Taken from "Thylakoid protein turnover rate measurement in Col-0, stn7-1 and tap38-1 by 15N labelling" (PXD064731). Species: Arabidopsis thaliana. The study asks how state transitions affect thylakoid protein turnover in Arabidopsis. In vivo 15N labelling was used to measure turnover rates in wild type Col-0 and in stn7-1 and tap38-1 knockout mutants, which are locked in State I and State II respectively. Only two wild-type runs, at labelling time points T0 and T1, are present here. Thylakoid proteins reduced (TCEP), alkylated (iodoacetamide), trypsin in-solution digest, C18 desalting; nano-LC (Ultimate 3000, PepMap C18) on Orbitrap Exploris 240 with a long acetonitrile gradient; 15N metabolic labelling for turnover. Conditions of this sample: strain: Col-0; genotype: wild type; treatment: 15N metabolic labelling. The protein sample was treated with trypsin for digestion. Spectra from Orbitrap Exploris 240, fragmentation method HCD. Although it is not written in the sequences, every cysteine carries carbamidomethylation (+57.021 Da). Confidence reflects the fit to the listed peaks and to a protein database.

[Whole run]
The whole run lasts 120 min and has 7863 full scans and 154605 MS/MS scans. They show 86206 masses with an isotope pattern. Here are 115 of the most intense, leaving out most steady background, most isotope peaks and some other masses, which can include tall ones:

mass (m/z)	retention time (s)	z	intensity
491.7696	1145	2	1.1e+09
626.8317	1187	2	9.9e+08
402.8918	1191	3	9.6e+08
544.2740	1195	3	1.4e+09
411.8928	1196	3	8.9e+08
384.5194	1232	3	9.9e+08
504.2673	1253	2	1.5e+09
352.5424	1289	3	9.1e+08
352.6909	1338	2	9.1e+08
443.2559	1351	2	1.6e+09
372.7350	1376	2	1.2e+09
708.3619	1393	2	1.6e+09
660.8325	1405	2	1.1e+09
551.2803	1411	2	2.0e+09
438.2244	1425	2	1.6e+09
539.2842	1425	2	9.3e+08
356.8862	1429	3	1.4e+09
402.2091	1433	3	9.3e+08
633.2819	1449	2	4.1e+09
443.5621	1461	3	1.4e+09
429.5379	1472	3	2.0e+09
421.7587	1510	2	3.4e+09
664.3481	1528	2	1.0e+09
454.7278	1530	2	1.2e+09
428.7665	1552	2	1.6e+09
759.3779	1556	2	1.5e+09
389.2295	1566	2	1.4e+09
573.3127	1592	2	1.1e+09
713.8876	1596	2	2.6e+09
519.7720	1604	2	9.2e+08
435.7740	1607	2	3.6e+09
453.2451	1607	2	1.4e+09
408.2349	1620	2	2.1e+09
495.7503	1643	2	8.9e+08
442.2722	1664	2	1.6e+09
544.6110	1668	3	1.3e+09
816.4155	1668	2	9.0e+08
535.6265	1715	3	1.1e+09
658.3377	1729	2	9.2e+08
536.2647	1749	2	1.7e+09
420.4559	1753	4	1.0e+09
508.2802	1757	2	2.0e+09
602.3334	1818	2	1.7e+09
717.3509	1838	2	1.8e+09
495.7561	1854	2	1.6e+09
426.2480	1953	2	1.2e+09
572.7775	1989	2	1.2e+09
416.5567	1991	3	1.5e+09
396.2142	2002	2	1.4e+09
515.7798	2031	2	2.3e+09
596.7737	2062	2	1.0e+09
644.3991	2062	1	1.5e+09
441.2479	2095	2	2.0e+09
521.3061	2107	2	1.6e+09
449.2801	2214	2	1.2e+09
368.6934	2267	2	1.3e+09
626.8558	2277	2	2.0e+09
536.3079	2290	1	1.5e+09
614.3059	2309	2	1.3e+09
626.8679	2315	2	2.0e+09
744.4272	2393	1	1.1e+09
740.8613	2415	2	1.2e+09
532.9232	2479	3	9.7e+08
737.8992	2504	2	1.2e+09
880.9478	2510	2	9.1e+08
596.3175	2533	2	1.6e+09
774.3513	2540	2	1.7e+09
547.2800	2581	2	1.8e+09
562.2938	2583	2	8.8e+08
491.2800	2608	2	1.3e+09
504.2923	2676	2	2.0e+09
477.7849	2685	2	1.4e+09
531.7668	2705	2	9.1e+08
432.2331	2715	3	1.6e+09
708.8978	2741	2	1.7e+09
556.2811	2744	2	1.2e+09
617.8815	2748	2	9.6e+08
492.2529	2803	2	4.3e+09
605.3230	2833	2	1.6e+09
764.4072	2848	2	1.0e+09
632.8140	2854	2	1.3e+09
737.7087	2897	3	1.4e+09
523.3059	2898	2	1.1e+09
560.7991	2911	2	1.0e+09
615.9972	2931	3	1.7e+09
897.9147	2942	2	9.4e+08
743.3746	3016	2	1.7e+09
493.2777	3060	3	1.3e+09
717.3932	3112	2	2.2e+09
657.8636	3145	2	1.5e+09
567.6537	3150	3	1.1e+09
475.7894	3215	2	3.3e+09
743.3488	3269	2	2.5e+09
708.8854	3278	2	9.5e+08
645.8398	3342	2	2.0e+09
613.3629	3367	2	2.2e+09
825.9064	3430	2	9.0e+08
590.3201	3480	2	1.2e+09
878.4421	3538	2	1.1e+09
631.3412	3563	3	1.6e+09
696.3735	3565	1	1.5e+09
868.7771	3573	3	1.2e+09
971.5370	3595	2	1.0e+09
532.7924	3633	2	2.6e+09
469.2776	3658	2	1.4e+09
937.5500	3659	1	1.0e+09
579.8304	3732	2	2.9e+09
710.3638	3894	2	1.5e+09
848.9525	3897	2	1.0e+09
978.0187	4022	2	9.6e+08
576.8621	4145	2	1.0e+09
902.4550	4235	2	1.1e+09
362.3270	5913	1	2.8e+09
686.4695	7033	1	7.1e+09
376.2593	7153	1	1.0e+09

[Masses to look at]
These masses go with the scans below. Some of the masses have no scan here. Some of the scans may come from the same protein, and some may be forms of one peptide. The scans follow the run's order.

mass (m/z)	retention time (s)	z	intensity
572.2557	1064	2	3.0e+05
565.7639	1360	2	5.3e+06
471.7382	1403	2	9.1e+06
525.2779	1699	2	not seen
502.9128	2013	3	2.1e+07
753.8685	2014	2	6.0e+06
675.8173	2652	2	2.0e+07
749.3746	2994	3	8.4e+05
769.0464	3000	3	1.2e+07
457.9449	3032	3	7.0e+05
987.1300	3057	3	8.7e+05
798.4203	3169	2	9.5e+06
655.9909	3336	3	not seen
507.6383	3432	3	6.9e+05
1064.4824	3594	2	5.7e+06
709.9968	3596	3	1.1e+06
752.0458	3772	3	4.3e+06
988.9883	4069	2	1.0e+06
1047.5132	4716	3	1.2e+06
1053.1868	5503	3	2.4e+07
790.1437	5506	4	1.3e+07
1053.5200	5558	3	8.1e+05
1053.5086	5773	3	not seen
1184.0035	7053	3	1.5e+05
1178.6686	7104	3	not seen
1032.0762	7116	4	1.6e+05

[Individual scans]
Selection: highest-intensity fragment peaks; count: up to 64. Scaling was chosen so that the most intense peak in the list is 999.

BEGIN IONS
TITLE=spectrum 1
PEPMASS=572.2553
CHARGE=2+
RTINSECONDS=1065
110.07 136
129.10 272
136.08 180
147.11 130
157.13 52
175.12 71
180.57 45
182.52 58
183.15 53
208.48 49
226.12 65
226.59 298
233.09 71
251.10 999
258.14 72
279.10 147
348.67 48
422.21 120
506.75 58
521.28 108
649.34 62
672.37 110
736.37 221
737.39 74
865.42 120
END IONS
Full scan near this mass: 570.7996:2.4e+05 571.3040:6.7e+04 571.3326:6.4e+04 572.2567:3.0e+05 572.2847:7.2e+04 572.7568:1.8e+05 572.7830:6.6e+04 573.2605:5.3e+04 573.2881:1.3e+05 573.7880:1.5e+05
Matches: {"DYESQVM[+15.9949]QK": "very strong, 99%"}
Matched peaks:
- 129.10: y1-H2O
- 136.08: immonium Y
- 147.11: y1
- 251.10: a2
- 258.14: y2-NH3
- 279.10: b2
- 422.21: y3
- 521.28: y4
- 649.34: y5
- 672.37: y6-CH4SO
- 736.37: y6
- 865.42: y7

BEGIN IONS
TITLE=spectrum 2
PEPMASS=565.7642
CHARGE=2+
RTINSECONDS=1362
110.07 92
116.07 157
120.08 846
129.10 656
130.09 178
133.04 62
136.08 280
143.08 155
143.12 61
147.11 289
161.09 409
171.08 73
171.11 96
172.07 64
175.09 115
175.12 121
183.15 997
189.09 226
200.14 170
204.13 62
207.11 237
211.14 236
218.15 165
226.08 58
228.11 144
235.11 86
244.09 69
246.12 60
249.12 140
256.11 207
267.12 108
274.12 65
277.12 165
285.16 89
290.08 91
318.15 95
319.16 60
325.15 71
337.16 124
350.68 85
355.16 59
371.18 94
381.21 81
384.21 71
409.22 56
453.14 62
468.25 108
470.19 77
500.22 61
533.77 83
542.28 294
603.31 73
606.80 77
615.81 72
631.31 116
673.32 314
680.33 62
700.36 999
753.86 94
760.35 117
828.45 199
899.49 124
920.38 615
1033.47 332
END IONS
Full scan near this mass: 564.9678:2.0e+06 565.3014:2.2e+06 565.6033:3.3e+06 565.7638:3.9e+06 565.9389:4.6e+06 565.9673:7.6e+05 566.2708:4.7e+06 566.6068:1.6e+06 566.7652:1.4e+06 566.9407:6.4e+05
Matches: {"PLCEYSYAK": "very strong, 99%"}
Matched peaks:
- 129.10: y1-H2O
- 130.09: y1-NH3
- 133.04: immonium C(cam)
- 136.08: immonium Y
- 147.11: y1
- 183.15: a2
- 200.14: y2-H2O
- 211.14: b2
- 218.15: y2
- 371.18: b3
- 381.21: y3
- 453.14: internal CEY
- 468.25: y4
- 500.22: b4
- 631.31: y5
- 760.35: y6
- 920.38: y7
- 1033.47: y8

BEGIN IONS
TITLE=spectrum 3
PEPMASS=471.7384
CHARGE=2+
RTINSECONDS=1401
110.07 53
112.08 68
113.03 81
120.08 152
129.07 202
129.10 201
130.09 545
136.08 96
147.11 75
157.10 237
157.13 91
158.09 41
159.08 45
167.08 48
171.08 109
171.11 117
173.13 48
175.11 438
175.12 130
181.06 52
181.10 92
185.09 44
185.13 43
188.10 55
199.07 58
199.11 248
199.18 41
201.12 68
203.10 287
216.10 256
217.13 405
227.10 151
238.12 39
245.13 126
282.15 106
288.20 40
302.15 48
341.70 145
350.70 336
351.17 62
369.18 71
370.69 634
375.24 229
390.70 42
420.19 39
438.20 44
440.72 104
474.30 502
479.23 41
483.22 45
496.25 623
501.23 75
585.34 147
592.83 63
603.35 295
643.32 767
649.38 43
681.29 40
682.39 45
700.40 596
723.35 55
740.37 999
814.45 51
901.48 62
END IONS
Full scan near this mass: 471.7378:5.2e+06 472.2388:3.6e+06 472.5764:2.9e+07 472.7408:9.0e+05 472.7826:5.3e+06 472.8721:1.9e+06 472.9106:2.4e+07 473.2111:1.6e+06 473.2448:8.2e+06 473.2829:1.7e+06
Matches: {"TTPFGYTR": "very strong, 99%"}
Matched peaks:
- 120.08: immonium F
- 136.08: immonium Y
- 158.09: y1-NH3
- 175.11: a2
- 175.12: y1
- 185.09: b2-H2O
- 203.10: b2
- 282.15: b3-H2O
- 302.15: internal PFG
- 370.69: y6^2
- 479.23: y4-NH3
- 496.25: y4
- 643.32: y5
- 723.35: y6-NH3
- 740.37: y6

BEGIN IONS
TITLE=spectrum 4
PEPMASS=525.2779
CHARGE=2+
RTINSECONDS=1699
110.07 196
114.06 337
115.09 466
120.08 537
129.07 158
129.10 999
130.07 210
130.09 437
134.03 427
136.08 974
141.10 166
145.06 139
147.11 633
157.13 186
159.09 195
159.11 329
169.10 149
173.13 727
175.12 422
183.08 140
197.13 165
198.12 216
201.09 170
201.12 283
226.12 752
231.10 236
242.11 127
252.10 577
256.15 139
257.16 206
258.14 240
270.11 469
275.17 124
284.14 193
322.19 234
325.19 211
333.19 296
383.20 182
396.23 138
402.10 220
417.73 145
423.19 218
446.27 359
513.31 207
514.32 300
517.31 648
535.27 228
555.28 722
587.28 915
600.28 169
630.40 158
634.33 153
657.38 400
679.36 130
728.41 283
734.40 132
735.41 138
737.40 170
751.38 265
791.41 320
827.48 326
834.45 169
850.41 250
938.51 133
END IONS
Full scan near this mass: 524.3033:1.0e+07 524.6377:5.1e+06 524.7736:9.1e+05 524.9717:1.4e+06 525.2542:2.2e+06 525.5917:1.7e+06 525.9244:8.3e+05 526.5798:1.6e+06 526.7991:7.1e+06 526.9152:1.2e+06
Matches: unassigned

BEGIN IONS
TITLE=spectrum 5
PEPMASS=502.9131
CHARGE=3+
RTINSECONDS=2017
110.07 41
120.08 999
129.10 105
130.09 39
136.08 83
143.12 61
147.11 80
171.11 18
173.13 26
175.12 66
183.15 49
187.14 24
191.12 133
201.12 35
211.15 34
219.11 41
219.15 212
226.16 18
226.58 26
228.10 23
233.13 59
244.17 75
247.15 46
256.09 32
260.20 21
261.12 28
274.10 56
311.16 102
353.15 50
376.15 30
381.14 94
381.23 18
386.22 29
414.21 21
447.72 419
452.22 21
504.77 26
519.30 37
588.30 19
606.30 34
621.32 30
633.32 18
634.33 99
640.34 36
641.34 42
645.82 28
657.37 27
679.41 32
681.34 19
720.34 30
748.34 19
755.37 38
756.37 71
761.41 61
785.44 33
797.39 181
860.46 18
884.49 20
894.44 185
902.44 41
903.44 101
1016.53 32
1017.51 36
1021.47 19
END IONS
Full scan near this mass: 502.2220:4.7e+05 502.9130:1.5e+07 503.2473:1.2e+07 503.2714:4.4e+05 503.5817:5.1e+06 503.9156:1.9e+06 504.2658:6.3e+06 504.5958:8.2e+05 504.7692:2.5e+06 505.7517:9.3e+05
Matches: {"FADGTLFDSSYKR": "strong, 90%"}
Matched peaks:
- 120.08: immonium F
- 136.08: immonium Y
- 175.12: y1
- 191.12: a2
- 219.11: b2
- 256.09: internal DGT-H2O
- 274.10: internal DGT
- 640.34: y5
- 755.37: y6
- 902.44: y7

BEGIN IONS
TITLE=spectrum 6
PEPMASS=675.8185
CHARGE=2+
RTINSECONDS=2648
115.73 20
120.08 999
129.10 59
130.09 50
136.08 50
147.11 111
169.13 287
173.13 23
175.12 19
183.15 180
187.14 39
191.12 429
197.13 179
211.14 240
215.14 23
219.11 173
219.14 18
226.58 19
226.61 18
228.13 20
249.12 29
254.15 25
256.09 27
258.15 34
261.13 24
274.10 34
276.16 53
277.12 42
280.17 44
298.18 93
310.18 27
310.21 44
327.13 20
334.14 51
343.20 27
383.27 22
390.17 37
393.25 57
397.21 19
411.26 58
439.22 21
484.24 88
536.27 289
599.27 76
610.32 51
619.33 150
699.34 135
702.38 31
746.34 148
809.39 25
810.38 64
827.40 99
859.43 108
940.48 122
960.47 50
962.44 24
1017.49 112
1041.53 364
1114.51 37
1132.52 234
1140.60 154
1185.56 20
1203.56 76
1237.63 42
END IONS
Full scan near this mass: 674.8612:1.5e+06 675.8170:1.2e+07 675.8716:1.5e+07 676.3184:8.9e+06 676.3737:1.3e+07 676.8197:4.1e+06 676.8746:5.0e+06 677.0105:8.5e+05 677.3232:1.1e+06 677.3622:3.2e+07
Relative to scan 5, the neutral mass is about 156.10 Da lighter. Recurring here: scan 5's b2. Shifted by that mass: scan 5's y5 to 484.24 (y4 here), y6 to 599.27 (y5 here), y7 to 746.34 (y6 here).
Matches: {"FADGTLFDSSYK": "very strong, 99%"}
Matched peaks:
- 120.08: immonium F
- 129.10: y1-H2O
- 130.09: y1-NH3
- 136.08: immonium Y
- 147.11: y1
- 187.14: internal TL-CO
- 191.12: a2
- 197.13: internal TL-H2O
- 215.14: internal TL
- 219.11: b2
- 256.09: internal DGT-H2O
- 274.10: internal DGT
- 310.18: y2
- 334.14: b3
- 397.21: y3
- 484.24: y4
- 599.27: y5
- 746.34: y6
- 859.43: y7
- 960.47: y8
- 1017.49: y9
- 1114.51: y10-H2O
- 1132.52: y10
- 1203.56: y11
Another precursor seems to contribute: LPVTIQYPYEK (2+, m/z 675.87): b2 211.14, y2 276.16, b3 310.21, b4 411.26, y3 439.22, y4 536.27, y5 699.34, y6 827.40, y7 940.48, y8 1041.53, y9 1140.60

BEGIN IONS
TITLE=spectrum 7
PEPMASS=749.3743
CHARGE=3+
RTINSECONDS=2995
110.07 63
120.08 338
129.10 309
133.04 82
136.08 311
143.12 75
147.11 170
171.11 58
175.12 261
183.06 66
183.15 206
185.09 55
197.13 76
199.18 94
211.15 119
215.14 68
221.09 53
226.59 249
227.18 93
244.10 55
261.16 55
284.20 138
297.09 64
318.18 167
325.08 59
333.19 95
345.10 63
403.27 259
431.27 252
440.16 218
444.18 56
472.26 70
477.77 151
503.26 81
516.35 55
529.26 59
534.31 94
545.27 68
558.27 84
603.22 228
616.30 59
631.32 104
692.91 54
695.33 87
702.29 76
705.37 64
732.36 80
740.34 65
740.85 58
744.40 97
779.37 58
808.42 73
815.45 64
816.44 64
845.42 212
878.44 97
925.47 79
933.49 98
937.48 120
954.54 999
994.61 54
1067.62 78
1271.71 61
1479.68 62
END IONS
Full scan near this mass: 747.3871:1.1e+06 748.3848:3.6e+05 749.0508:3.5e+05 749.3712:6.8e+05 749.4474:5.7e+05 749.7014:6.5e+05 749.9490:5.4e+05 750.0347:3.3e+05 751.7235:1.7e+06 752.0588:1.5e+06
Matches: {"IGDGDVPIEGDQIEIHYYGR": "strong, 90%"}
Matched peaks:
- 110.07: immonium H
- 136.08: immonium Y
- 143.12: a2
- 171.11: b2
- 175.12: y1
- 558.27: y4
- 695.33: y5
- 740.34: y12^2
- 808.42: y6
- 845.42: y14^2
- 878.44: b9-H2O
- 1479.68: y12

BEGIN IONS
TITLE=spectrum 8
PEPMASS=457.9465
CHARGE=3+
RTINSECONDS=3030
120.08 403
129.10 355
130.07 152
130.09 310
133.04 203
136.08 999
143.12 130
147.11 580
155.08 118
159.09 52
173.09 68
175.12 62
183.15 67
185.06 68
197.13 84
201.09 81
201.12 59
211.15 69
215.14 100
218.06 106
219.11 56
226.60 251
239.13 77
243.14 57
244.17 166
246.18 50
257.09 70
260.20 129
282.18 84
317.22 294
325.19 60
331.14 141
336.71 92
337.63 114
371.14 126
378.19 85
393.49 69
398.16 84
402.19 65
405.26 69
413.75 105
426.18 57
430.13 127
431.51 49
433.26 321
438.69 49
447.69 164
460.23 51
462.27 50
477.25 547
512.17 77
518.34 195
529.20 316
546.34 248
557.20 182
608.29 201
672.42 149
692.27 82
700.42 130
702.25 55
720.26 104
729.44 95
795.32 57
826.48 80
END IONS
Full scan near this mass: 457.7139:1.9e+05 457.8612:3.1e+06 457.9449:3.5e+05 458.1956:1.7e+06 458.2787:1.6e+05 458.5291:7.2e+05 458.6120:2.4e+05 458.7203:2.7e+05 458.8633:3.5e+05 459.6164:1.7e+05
Matches: {"RLYIPGPLAFPK": "very strong, 99%"}
Matched peaks:
- 120.08: immonium F
- 129.10: y1-H2O
- 130.09: y1-NH3
- 136.08: immonium Y
- 147.11: y1
- 244.17: y2
- 282.18: internal PLA
- 336.71: y6^2
- 405.26: a3
- 413.75: y8^2
- 433.26: b3
- 462.27: y4
- 518.34: a4
- 546.34: b4
- 672.42: y6
- 700.42: b6
- 729.44: y7
- 826.48: y8

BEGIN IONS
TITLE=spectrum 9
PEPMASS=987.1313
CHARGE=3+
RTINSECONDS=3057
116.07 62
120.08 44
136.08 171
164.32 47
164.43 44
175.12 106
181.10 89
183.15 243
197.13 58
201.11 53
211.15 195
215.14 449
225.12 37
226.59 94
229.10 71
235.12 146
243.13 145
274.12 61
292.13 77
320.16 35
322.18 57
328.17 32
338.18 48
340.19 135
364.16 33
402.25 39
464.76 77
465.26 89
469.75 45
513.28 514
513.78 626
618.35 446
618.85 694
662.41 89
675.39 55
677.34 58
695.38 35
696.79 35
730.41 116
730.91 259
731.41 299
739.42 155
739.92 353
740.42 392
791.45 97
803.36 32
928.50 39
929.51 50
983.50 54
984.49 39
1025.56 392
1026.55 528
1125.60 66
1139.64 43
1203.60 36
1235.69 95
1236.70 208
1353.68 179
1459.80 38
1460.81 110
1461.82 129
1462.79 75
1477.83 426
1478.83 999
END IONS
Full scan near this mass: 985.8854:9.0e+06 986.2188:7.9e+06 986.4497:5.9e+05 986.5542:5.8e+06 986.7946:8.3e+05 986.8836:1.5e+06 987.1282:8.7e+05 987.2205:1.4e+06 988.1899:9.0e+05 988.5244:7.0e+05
Matches: unassigned

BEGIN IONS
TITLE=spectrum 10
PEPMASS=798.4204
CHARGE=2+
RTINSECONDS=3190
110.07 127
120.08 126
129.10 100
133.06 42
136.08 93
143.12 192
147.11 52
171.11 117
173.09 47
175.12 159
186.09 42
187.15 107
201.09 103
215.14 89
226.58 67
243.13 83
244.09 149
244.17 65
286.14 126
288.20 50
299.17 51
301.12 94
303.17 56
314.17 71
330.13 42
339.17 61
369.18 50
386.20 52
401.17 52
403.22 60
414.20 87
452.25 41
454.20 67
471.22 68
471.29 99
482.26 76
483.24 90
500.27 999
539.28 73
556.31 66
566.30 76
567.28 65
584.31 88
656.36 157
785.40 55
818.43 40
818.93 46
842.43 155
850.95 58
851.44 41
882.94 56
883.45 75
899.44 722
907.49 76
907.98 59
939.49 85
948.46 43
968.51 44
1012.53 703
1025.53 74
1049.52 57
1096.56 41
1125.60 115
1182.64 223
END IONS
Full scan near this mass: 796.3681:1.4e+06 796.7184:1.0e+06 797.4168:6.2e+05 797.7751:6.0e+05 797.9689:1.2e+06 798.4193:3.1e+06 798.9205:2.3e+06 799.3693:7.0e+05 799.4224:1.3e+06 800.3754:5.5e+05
Matches: {"GLDQGILGGEGVPPMR": "very strong, 99%"}
Matched peaks:
- 143.12: a2
- 171.11: b2
- 175.12: y1
- 186.09: internal QG
- 244.09: internal DQ
- 286.14: b3
- 299.17: internal QGI
- 301.12: internal DQG
- 386.20: a4
- 403.22: y3
- 414.20: b4
- 454.20: b5-NH3
- 471.22: b5
- 483.24: y4-NH3
- 500.27: y4
- 556.31: a6
- 566.30: b6-H2O
- 567.28: b6-NH3
- 584.31: b6
- 656.36: y6
- 785.40: y7
- 842.43: y8
- 899.44: y9
- 1012.53: y10
- 1096.56: b12
- 1125.60: y11
- 1182.64: y12

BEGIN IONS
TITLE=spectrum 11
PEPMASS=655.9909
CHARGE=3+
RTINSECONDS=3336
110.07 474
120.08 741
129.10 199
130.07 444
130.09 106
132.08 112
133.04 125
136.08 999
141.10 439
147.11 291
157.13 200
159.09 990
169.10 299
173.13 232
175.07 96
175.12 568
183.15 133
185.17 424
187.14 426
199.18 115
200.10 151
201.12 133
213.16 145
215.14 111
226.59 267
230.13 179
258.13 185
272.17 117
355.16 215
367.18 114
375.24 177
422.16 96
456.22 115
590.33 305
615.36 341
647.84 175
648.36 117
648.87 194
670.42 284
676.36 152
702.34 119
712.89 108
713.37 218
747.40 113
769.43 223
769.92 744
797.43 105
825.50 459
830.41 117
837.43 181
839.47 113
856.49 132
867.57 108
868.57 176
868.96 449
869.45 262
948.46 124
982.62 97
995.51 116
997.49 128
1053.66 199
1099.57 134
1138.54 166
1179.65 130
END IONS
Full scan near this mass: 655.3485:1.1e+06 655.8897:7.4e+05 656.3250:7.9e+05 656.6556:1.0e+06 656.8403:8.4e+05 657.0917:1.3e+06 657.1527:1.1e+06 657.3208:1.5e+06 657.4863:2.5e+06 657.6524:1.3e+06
Matches: no peptide assigned

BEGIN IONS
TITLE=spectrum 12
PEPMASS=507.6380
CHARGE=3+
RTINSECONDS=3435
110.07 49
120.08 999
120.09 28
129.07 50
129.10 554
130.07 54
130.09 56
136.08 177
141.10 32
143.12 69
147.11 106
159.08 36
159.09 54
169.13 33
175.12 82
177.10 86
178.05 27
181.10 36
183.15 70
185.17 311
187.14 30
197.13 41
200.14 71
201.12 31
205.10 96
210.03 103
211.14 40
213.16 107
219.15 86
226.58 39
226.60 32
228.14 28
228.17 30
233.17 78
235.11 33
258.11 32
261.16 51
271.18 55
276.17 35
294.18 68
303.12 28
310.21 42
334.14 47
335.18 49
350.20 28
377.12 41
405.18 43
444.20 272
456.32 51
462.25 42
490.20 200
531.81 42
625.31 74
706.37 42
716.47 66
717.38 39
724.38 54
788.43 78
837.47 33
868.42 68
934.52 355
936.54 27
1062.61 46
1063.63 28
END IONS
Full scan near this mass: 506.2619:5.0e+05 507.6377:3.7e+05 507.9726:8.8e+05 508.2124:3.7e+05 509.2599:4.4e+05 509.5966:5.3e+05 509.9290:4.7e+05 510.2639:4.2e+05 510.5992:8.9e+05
Matches: {"VLFVKPLVYWTR": "very strong, 99%"}
Matched peaks:
- 120.08: immonium F
- 136.08: immonium Y
- 159.09: immonium W
- 175.12: y1
- 183.15: internal PL-CO
- 185.17: a2
- 211.14: internal PL
- 213.16: b2
- 228.17: internal VK
- 233.17: internal LF-CO
- 261.16: internal LF
- 276.17: y2
- 310.21: internal PLV
- 462.25: y3
- 531.81: y8^2
- 625.31: y4
- 706.37: y5-H2O
- 724.38: y5
- 837.47: y6
- 934.52: y7
- 1062.61: y8

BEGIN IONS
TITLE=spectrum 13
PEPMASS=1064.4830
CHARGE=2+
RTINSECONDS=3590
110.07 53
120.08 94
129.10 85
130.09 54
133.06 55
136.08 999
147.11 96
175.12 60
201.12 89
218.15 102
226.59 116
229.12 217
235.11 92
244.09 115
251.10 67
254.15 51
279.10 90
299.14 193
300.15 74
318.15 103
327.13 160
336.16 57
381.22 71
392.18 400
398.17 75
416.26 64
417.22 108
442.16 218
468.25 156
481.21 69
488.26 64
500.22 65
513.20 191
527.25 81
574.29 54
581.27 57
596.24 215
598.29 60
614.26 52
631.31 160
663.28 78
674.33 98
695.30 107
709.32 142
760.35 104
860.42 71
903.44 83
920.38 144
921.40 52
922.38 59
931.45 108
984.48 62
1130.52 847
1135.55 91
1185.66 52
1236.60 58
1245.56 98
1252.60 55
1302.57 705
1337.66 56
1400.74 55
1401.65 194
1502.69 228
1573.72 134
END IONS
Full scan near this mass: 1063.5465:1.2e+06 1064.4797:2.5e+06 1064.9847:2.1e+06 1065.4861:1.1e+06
Compared with scan 2, the neutral mass is about 997.44 Da heavier. The peaks in common include scan 2's y1, y2, y3, y4, y5, y6 and y7.
Matches: {"IDYYATVGDPLCEYSYAK": "very strong, 99%"}
Matched peaks:
- 129.10: y1-H2O
- 130.09: y1-NH3
- 136.08: immonium Y
- 147.11: y1
- 201.12: a2
- 218.15: y2
- 229.12: b2
- 235.11: internal YA
- 251.10: internal YS
- 279.10: internal DY
- 299.14: internal YY-CO
- 318.15: internal YAT-H2O
- 327.13: internal YY
- 336.16: internal YAT
- 381.22: y3
- 392.18: b3
- 398.17: internal YYA
- 442.16: internal DYY
- 468.25: y4
- 500.22: internal PLCE
- 513.20: internal DYYA
- 631.31: y5
- 709.32: b6-H2O
- 760.35: y6
- 920.38: y7
- 1130.52: y9
- 1245.56: y10
- 1302.57: y11
- 1401.65: y12
- 1502.69: y13
- 1573.72: y14

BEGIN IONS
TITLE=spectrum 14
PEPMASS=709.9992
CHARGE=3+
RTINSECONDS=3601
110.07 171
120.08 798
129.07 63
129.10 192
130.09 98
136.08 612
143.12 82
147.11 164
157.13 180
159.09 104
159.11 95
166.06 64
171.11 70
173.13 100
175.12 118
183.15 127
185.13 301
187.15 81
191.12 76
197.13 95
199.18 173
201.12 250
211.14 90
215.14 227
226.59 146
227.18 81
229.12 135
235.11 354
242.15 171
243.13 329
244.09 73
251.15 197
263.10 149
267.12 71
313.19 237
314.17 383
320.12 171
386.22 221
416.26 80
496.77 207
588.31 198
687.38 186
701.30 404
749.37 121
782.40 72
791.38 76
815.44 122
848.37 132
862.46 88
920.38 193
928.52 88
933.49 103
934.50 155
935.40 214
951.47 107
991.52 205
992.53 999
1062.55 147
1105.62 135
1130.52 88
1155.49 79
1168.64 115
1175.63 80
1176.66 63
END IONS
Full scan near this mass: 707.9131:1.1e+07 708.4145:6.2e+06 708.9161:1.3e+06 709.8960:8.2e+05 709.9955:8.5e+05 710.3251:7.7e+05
Same neutral mass as scan 13, in a different charge state and at about the same time. The peaks in common include scan 13's b2, y1, y7 and y9.
Matches: {"IDYYATVGDPLCEYSYAK": "weak, 60%"}
Matched peaks:
- 129.10: y1-H2O
- 130.09: y1-NH3
- 136.08: immonium Y
- 147.11: y1
- 201.12: a2
- 229.12: b2
- 920.38: y7
- 1130.52: y9

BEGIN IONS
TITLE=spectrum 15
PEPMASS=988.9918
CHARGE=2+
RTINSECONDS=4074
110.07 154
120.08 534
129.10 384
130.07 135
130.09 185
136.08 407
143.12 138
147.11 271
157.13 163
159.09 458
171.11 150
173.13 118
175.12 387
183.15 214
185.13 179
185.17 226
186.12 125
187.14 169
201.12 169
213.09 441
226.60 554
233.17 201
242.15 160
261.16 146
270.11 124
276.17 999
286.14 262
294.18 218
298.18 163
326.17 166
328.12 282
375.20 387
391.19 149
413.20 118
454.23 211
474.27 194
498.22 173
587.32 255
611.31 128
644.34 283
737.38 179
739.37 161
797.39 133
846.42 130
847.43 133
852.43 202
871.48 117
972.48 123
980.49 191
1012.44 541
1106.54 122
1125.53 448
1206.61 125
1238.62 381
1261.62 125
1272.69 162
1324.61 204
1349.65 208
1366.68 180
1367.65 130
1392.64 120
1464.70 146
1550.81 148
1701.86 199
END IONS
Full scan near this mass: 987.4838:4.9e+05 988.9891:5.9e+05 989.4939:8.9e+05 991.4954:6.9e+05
Matches: {"VADPDIQLICDDTNIFK": "very strong, 99%"}
Matched peaks:
- 120.08: immonium F
- 129.10: y1-H2O
- 130.09: y1-NH3
- 143.12: a2
- 147.11: y1
- 171.11: b2
- 286.14: b3
- 294.18: y2
- 326.17: internal PDI
- 328.12: internal DPD
- 375.20: internal NIF
- 454.23: internal PDIQ
- 498.22: b5
- 611.31: b6
- 737.38: y6
- 739.37: b7
- 846.42: y14^2
- 980.49: precursor-NH3^2
- 1012.44: y8
- 1125.53: y9
- 1238.62: y10
- 1349.65: y11-NH3
- 1366.68: y11

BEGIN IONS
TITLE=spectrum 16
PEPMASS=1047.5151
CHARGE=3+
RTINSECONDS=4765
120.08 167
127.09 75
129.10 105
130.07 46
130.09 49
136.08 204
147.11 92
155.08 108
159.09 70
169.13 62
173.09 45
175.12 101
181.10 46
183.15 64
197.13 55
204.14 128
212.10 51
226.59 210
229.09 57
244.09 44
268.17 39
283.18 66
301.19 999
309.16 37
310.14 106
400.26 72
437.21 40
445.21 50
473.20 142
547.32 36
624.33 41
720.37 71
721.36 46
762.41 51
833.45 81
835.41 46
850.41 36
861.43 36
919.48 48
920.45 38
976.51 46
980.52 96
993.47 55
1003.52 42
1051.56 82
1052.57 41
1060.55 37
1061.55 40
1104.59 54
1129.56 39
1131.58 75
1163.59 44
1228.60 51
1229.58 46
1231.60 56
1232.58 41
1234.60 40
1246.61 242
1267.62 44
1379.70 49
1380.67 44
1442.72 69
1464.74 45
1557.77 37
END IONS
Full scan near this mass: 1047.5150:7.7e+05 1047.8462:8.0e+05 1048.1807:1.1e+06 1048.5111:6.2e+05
Matches: {"GPIEN[-17.0265]LFDHLADPVANNAWSYATNFVPGK": "very weak, 15%", "GPIENLFDHLADPVAN[-17.0265]NAWSYATNFVPGK": "very weak, 10%", "GPIENLFDHLADPVANN[-17.0265]AWSYATNFVPGK": "very weak, 10%"}
Matched peaks, assuming the first:
- 120.08: immonium F
- 127.09: a2
- 129.10: y1-H2O
- 130.09: y1-NH3
- 136.08: immonium Y
- 147.11: y1
- 155.08: b2
- 159.09: immonium W
- 169.13: internal PV-CO
- 173.09: internal AT
- 197.13: internal PV
- 204.14: y2
- 229.09: internal NN
- 268.17: b3
- 283.18: y3-H2O
- 301.19: y3
- 400.26: y4
- 437.21: internal DHLA
- 473.20: internal N[-17.0265]LFD
- 547.32: y5
- 762.41: y7
- 833.45: y8
- 835.41: b16-NH3^2
- 1267.62: y23^2

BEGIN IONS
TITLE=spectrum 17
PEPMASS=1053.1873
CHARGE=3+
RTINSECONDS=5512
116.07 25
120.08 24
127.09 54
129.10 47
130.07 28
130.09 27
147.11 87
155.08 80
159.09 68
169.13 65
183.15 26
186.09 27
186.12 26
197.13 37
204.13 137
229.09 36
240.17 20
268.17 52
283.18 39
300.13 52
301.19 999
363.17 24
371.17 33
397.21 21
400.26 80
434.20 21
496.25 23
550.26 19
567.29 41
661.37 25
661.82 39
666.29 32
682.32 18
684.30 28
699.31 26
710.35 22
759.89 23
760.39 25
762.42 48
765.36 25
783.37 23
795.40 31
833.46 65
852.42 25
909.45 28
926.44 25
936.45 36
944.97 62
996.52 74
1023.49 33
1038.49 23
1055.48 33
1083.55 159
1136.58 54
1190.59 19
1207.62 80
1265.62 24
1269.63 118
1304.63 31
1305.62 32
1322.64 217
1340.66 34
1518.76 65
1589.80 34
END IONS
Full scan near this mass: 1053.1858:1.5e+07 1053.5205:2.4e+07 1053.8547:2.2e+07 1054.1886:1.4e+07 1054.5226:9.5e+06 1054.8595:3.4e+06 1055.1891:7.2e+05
Matches: {"GPIENLFDHLADPVANNAWSYATNFVPGK": "very strong, 99%"}
Matched peaks:
- 120.08: immonium F
- 127.09: a2
- 129.10: y1-H2O
- 130.09: y1-NH3
- 147.11: y1
- 155.08: b2
- 159.09: immonium W
- 169.13: internal PV-CO
- 186.09: internal AN
- 186.12: y2-H2O
- 197.13: internal PV
- 204.13: y2
- 229.09: internal NN
- 240.17: a3
- 268.17: b3
- 283.18: y3-H2O
- 300.13: internal ANN
- 301.19: y3
- 363.17: internal TNF
- 371.17: internal ANNA
- 397.21: b4
- 400.26: y4
- 434.20: internal ATNF
- 496.25: internal PVANN
- 567.29: internal PVANNA
- 661.37: y6
- 661.82: b12^2
- 710.35: b13^2
- 759.89: b14^2
- 760.39: b14^2 iso1
- 762.42: y7
- 795.40: b15^2
- 833.46: y8
- 852.42: b16^2
- 909.45: b17^2
- 936.45: b18-NH3^2
- 944.97: b18^2
- 996.52: y9
- 1023.49: b9
- 1083.55: y10
- 1136.58: b10
- 1190.59: b11-NH3
- 1207.62: b11
- 1269.63: y11
- 1304.63: b12-H2O
- 1305.62: b12-NH3
- 1322.64: b12
- 1340.66: y12
- 1518.76: b14
- 1589.80: b15

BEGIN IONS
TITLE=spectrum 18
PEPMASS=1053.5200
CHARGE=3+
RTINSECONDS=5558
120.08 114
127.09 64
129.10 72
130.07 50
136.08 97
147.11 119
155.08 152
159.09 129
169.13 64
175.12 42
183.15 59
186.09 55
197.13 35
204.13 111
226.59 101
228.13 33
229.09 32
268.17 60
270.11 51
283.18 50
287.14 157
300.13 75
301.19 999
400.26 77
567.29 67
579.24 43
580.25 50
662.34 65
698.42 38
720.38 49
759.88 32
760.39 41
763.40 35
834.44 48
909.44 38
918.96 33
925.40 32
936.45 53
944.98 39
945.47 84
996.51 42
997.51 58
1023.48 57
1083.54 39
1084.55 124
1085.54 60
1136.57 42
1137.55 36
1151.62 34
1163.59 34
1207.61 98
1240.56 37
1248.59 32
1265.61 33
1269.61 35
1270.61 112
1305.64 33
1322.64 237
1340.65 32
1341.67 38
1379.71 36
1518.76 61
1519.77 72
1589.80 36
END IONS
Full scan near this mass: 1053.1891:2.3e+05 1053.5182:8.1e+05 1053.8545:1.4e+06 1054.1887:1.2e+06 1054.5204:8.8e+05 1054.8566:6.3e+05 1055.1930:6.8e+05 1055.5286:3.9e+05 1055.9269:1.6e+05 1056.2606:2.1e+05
Relative to scan 17, this peptide measures about 1.00 Da heavier. Recurring here: scan 17's b14^2, b15, b17^2, b18^2, y1, y2, y3 and y4. Moved by the same mass: scan 17's y8 to 834.44, y9 to 997.51, y10 to 1084.55, y11 to 1270.61, y12 to 1341.67.
Matches: {"GPIENLFDHLADPVANNAWSYATN[+0.9840]FVPGK": "strong, 95%"}
Matched peaks:
- 120.08: immonium F
- 127.09: a2
- 129.10: y1-H2O
- 136.08: immonium Y
- 147.11: y1
- 155.08: b2
- 159.09: immonium W
- 169.13: internal PV-CO
- 186.09: internal AN
- 197.13: internal PV
- 204.13: y2
- 228.13: internal NL
- 229.09: internal NN
- 268.17: b3
- 283.18: y3-H2O
- 300.13: internal ANN
- 301.19: y3
- 400.26: y4
- 567.29: internal PVANNA
- 759.88: b14^2
- 763.40: y7
- 834.44: y8
- 909.44: b17^2
- 918.96: y17^2
- 936.45: b18-NH3^2
- 944.98: b18^2
- 997.51: y9
- 1023.48: b9
- 1084.55: y10
- 1136.57: b10
- 1207.61: b11
- 1240.56: b23-NH3^2
- 1270.61: y11
- 1322.64: b12
- 1341.67: y12
- 1518.76: b14
- 1519.77: b14 iso1
- 1589.80: b15

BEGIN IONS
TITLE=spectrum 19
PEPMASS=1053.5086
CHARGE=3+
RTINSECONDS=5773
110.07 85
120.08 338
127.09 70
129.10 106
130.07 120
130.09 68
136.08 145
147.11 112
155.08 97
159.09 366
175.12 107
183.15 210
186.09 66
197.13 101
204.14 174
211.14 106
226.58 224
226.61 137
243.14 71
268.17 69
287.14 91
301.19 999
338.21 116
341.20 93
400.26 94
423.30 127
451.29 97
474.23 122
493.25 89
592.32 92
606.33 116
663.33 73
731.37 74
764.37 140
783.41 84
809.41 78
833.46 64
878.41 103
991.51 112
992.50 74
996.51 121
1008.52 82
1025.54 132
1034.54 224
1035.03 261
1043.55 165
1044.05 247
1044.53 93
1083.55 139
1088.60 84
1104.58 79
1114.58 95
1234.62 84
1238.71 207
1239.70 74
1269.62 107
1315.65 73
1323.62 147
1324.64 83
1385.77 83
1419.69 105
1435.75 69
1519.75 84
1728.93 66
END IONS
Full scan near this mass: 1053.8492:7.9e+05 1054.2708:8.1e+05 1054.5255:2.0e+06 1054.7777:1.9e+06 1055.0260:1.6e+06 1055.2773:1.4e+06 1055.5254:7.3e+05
Matches: no peptide assigned

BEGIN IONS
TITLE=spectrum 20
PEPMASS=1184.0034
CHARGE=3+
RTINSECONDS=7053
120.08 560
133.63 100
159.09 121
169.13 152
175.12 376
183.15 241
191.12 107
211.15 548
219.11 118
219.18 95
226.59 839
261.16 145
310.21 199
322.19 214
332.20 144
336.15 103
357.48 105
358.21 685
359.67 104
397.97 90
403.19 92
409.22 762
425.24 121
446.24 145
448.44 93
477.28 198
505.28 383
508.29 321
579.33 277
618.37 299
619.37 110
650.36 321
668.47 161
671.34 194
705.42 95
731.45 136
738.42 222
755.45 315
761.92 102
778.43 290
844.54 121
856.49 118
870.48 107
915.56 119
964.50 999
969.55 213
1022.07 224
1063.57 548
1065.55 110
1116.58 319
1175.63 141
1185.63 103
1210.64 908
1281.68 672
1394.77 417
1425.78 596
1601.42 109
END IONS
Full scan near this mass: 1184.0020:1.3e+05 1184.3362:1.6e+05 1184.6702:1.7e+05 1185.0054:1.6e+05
Matches: {"AFLNPIVDVM[+15.9949]PVIPLFFLLLAFVWQAAVSFR": "very strong, 99%"}
Matched peaks:
- 120.08: immonium F
- 159.09: immonium W
- 175.12: y1
- 183.15: internal PI-CO
- 191.12: a2
- 211.15: internal PI
- 219.11: b2
- 261.16: internal FL
- 310.21: internal PIV
- 322.19: y2
- 332.20: b3
- 358.21: internal PLF
- 409.22: y3
- 425.24: internal PIVD
- 446.24: b4
- 505.28: internal PLFF
- 508.29: y4
- 579.33: y5
- 618.37: internal PLFFL
- 650.36: y6
- 671.34: internal PIVDVM[+15.9949]
- 731.45: internal PLFFLL
- 738.42: b7-NH3
- 755.45: b7
- 778.43: y7
- 870.48: b8
- 964.50: y8
- 969.55: b9
- 1063.57: y9
- 1116.58: b10
- 1210.64: y10
- 1281.68: y11
- 1394.77: y12
- 1425.78: b13

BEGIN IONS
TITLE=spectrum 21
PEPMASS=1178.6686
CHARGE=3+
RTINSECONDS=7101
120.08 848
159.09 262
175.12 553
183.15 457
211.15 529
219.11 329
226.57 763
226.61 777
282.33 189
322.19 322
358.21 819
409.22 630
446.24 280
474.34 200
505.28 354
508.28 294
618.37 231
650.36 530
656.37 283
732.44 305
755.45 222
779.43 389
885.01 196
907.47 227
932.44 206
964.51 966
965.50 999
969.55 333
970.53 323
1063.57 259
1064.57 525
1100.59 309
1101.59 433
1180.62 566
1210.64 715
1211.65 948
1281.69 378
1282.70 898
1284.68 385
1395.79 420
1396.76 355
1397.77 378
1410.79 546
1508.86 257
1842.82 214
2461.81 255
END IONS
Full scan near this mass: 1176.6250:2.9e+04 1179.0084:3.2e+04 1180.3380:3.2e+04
Against scan 20, the neutral mass is about 16.00 Da lighter. The peaks in common include scan 20's y2, y3, y4, y6, y8, y9, y10 and y11. Shifted by that mass: that scan's b10 to 1100.59.
Matches: {"AFLNPIVDVMPVIPLFFLLLAFVWQAAVSFR": "very strong, 99%"}
Matched peaks:
- 120.08: immonium F
- 159.09: immonium W
- 175.12: y1
- 219.11: b2
- 322.19: y2
- 358.21: internal PLF
- 409.22: y3
- 446.24: b4
- 505.28: internal PLFF
- 508.28: y4
- 618.37: internal PLFFL
- 650.36: y6
- 656.37: b6
- 755.45: b7
- 964.51: y8
- 969.55: b9
- 1063.57: y9
- 1100.59: b10
- 1180.62: b11-NH3
- 1210.64: y10
- 1281.69: y11

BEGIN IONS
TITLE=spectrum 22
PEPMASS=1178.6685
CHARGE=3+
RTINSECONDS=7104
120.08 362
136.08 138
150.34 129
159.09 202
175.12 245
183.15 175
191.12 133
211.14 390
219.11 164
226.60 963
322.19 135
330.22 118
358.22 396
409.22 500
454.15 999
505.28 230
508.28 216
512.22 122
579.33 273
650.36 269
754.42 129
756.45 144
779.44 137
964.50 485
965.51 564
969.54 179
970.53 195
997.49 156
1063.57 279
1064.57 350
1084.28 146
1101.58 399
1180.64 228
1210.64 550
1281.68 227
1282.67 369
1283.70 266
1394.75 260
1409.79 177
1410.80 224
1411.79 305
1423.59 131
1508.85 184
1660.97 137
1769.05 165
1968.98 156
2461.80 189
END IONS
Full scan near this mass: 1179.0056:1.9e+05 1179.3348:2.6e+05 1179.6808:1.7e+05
Same precursor as scan 21 and at about the same time. The peaks in common include scan 21's y2, y3, y4, y6, y8, y9, y10 and y11.
Matches: {"AFLNPIVDVMPVIPLFFLLLAFVWQAAVSFR": "very strong, 99%"}
Matched peaks:
- 120.08: immonium F
- 159.09: immonium W
- 175.12: y1
- 191.12: a2
- 219.11: b2
- 322.19: y2
- 358.22: internal PLF
- 409.22: y3
- 505.28: internal PLFF
- 508.28: y4
- 579.33: y5
- 650.36: y6
- 754.42: y13^2
- 964.50: y8
- 965.51: y8 iso1
- 969.54: b9
- 1063.57: y9
- 1064.57: y9 iso1
- 1210.64: y10
- 1281.68: y11
- 1394.75: y12
- 1409.79: b13
- 1410.80: b13 iso1

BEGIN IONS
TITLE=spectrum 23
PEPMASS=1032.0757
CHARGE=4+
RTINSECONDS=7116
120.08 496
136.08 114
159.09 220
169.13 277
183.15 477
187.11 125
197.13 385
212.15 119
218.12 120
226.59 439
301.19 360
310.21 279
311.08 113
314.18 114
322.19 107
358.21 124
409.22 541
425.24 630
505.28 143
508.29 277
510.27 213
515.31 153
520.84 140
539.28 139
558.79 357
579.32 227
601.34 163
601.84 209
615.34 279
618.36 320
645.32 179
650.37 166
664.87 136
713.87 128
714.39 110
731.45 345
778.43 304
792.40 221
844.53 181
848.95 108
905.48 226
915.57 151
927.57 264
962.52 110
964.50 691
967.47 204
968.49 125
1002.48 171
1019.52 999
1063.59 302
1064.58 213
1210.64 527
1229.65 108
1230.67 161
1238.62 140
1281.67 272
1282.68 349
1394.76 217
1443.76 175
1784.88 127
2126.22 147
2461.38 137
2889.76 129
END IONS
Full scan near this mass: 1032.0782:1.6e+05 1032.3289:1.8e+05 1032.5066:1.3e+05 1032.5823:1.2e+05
Matches: {"LPEAYAFLNPIVDVM[+15.9949]PVIPLFFLLLAFVWQAAVSFR with an M+2 precursor": "strong, 85%"}
Matched peaks:
- 120.08: immonium F
- 136.08: immonium Y
- 159.09: immonium W
- 169.13: internal PV-CO
- 183.15: a2
- 187.11: internal VS
- 197.13: internal PV
- 310.21: internal PIV
- 322.19: y2
- 358.21: internal PLF
- 409.22: y3
- 425.24: internal PIVD
- 508.29: y4
- 579.32: y5
- 618.36: internal PLFFL
- 645.32: b6
- 650.37: y6
- 731.45: internal PLFFLL
- 778.43: y7
- 792.40: b7
- 905.48: b8
- 964.50: y8
- 1002.48: b9-NH3
- 1019.52: b9
- 1210.64: y10
- 1229.65: b11
- 1281.67: y11
- 1282.68: y11 iso1
- 1394.76: y12
- 1443.76: b13

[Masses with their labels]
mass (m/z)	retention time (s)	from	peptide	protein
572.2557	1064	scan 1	DYESQVM[+15.9949]QK	hypothetical protein (A0A7G2EMF1)
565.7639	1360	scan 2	PLCEYSYAK	PNSL4
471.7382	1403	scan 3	TTPFGYTR	hypothetical protein (A0A7G2EMF1)
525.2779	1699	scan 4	unknown	-
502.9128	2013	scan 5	FADGTLFDSSYKR	PNSL4
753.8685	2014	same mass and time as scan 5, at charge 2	FADGTLFDSSYKR	PNSL4
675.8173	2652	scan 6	FADGTLFDSSYK	PNSL4
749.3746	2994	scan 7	IGDGDVPIEGDQIEIHYYGR	FKBP17-1
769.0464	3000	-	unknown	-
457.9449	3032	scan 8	RLYIPGPLAFPK	FKBP16-3
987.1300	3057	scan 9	unknown	-
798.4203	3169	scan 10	GLDQGILGGEGVPPMR	PNSL4
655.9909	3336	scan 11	unknown	-
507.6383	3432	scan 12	VLFVKPLVYWTR	IJ
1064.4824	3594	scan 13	IDYYATVGDPLCEYSYAK	PNSL4
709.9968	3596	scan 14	IDYYATVGDPLCEYSYAK (uncertain)	PNSL4, if the peptide is right
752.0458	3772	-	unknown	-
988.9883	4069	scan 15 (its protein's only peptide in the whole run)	VADPDIQLICDDTNIFK	PEX4 (rests on one peptide)
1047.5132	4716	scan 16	GPIEN[-17.0265]LFDHLADPVANNAWSYATNFVPGK (only a guess)	LHCB2.2, if the peptide is right
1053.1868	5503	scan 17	GPIENLFDHLADPVANNAWSYATNFVPGK	LHCB2.2
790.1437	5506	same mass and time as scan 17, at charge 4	GPIENLFDHLADPVANNAWSYATNFVPGK	LHCB2.2
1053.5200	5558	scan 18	GPIENLFDHLADPVANNAWSYATN[+0.9840]FVPGK	LHCB2.2
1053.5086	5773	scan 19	unknown	-
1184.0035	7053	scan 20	AFLNPIVDVM[+15.9949]PVIPLFFLLLAFVWQAAVSFR	psbK
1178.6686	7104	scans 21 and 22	AFLNPIVDVMPVIPLFFLLLAFVWQAAVSFR	psbK
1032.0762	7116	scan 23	LPEAYAFLNPIVDVM[+15.9949]PVIPLFFLLLAFVWQAAVSFR with an M+2 precursor	psbK

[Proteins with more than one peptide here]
- Scans 1 and 3: 2 peptides of hypothetical protein (AT9943_LOCUS11343, A0A7G2EMF1). These scans cover residues 437-444 and 512-520 of its 545 residues.
- Scans 2, 5, 6, 10 and 13: 5 peptides of Photosynthetic NDH subunit of lumenal location 4, chloroplastic (PNSL4, Q9SCY3). These scans cover residues 76-93, 123-135 and 151-166 of its 217 residues. Scan 14 may belong here too.
- Scans 20, 21, 22 and 23: 2 peptides of Photosystem II reaction center protein K (psbK, P56782). These scans cover residues 26-61 of its 61 residues.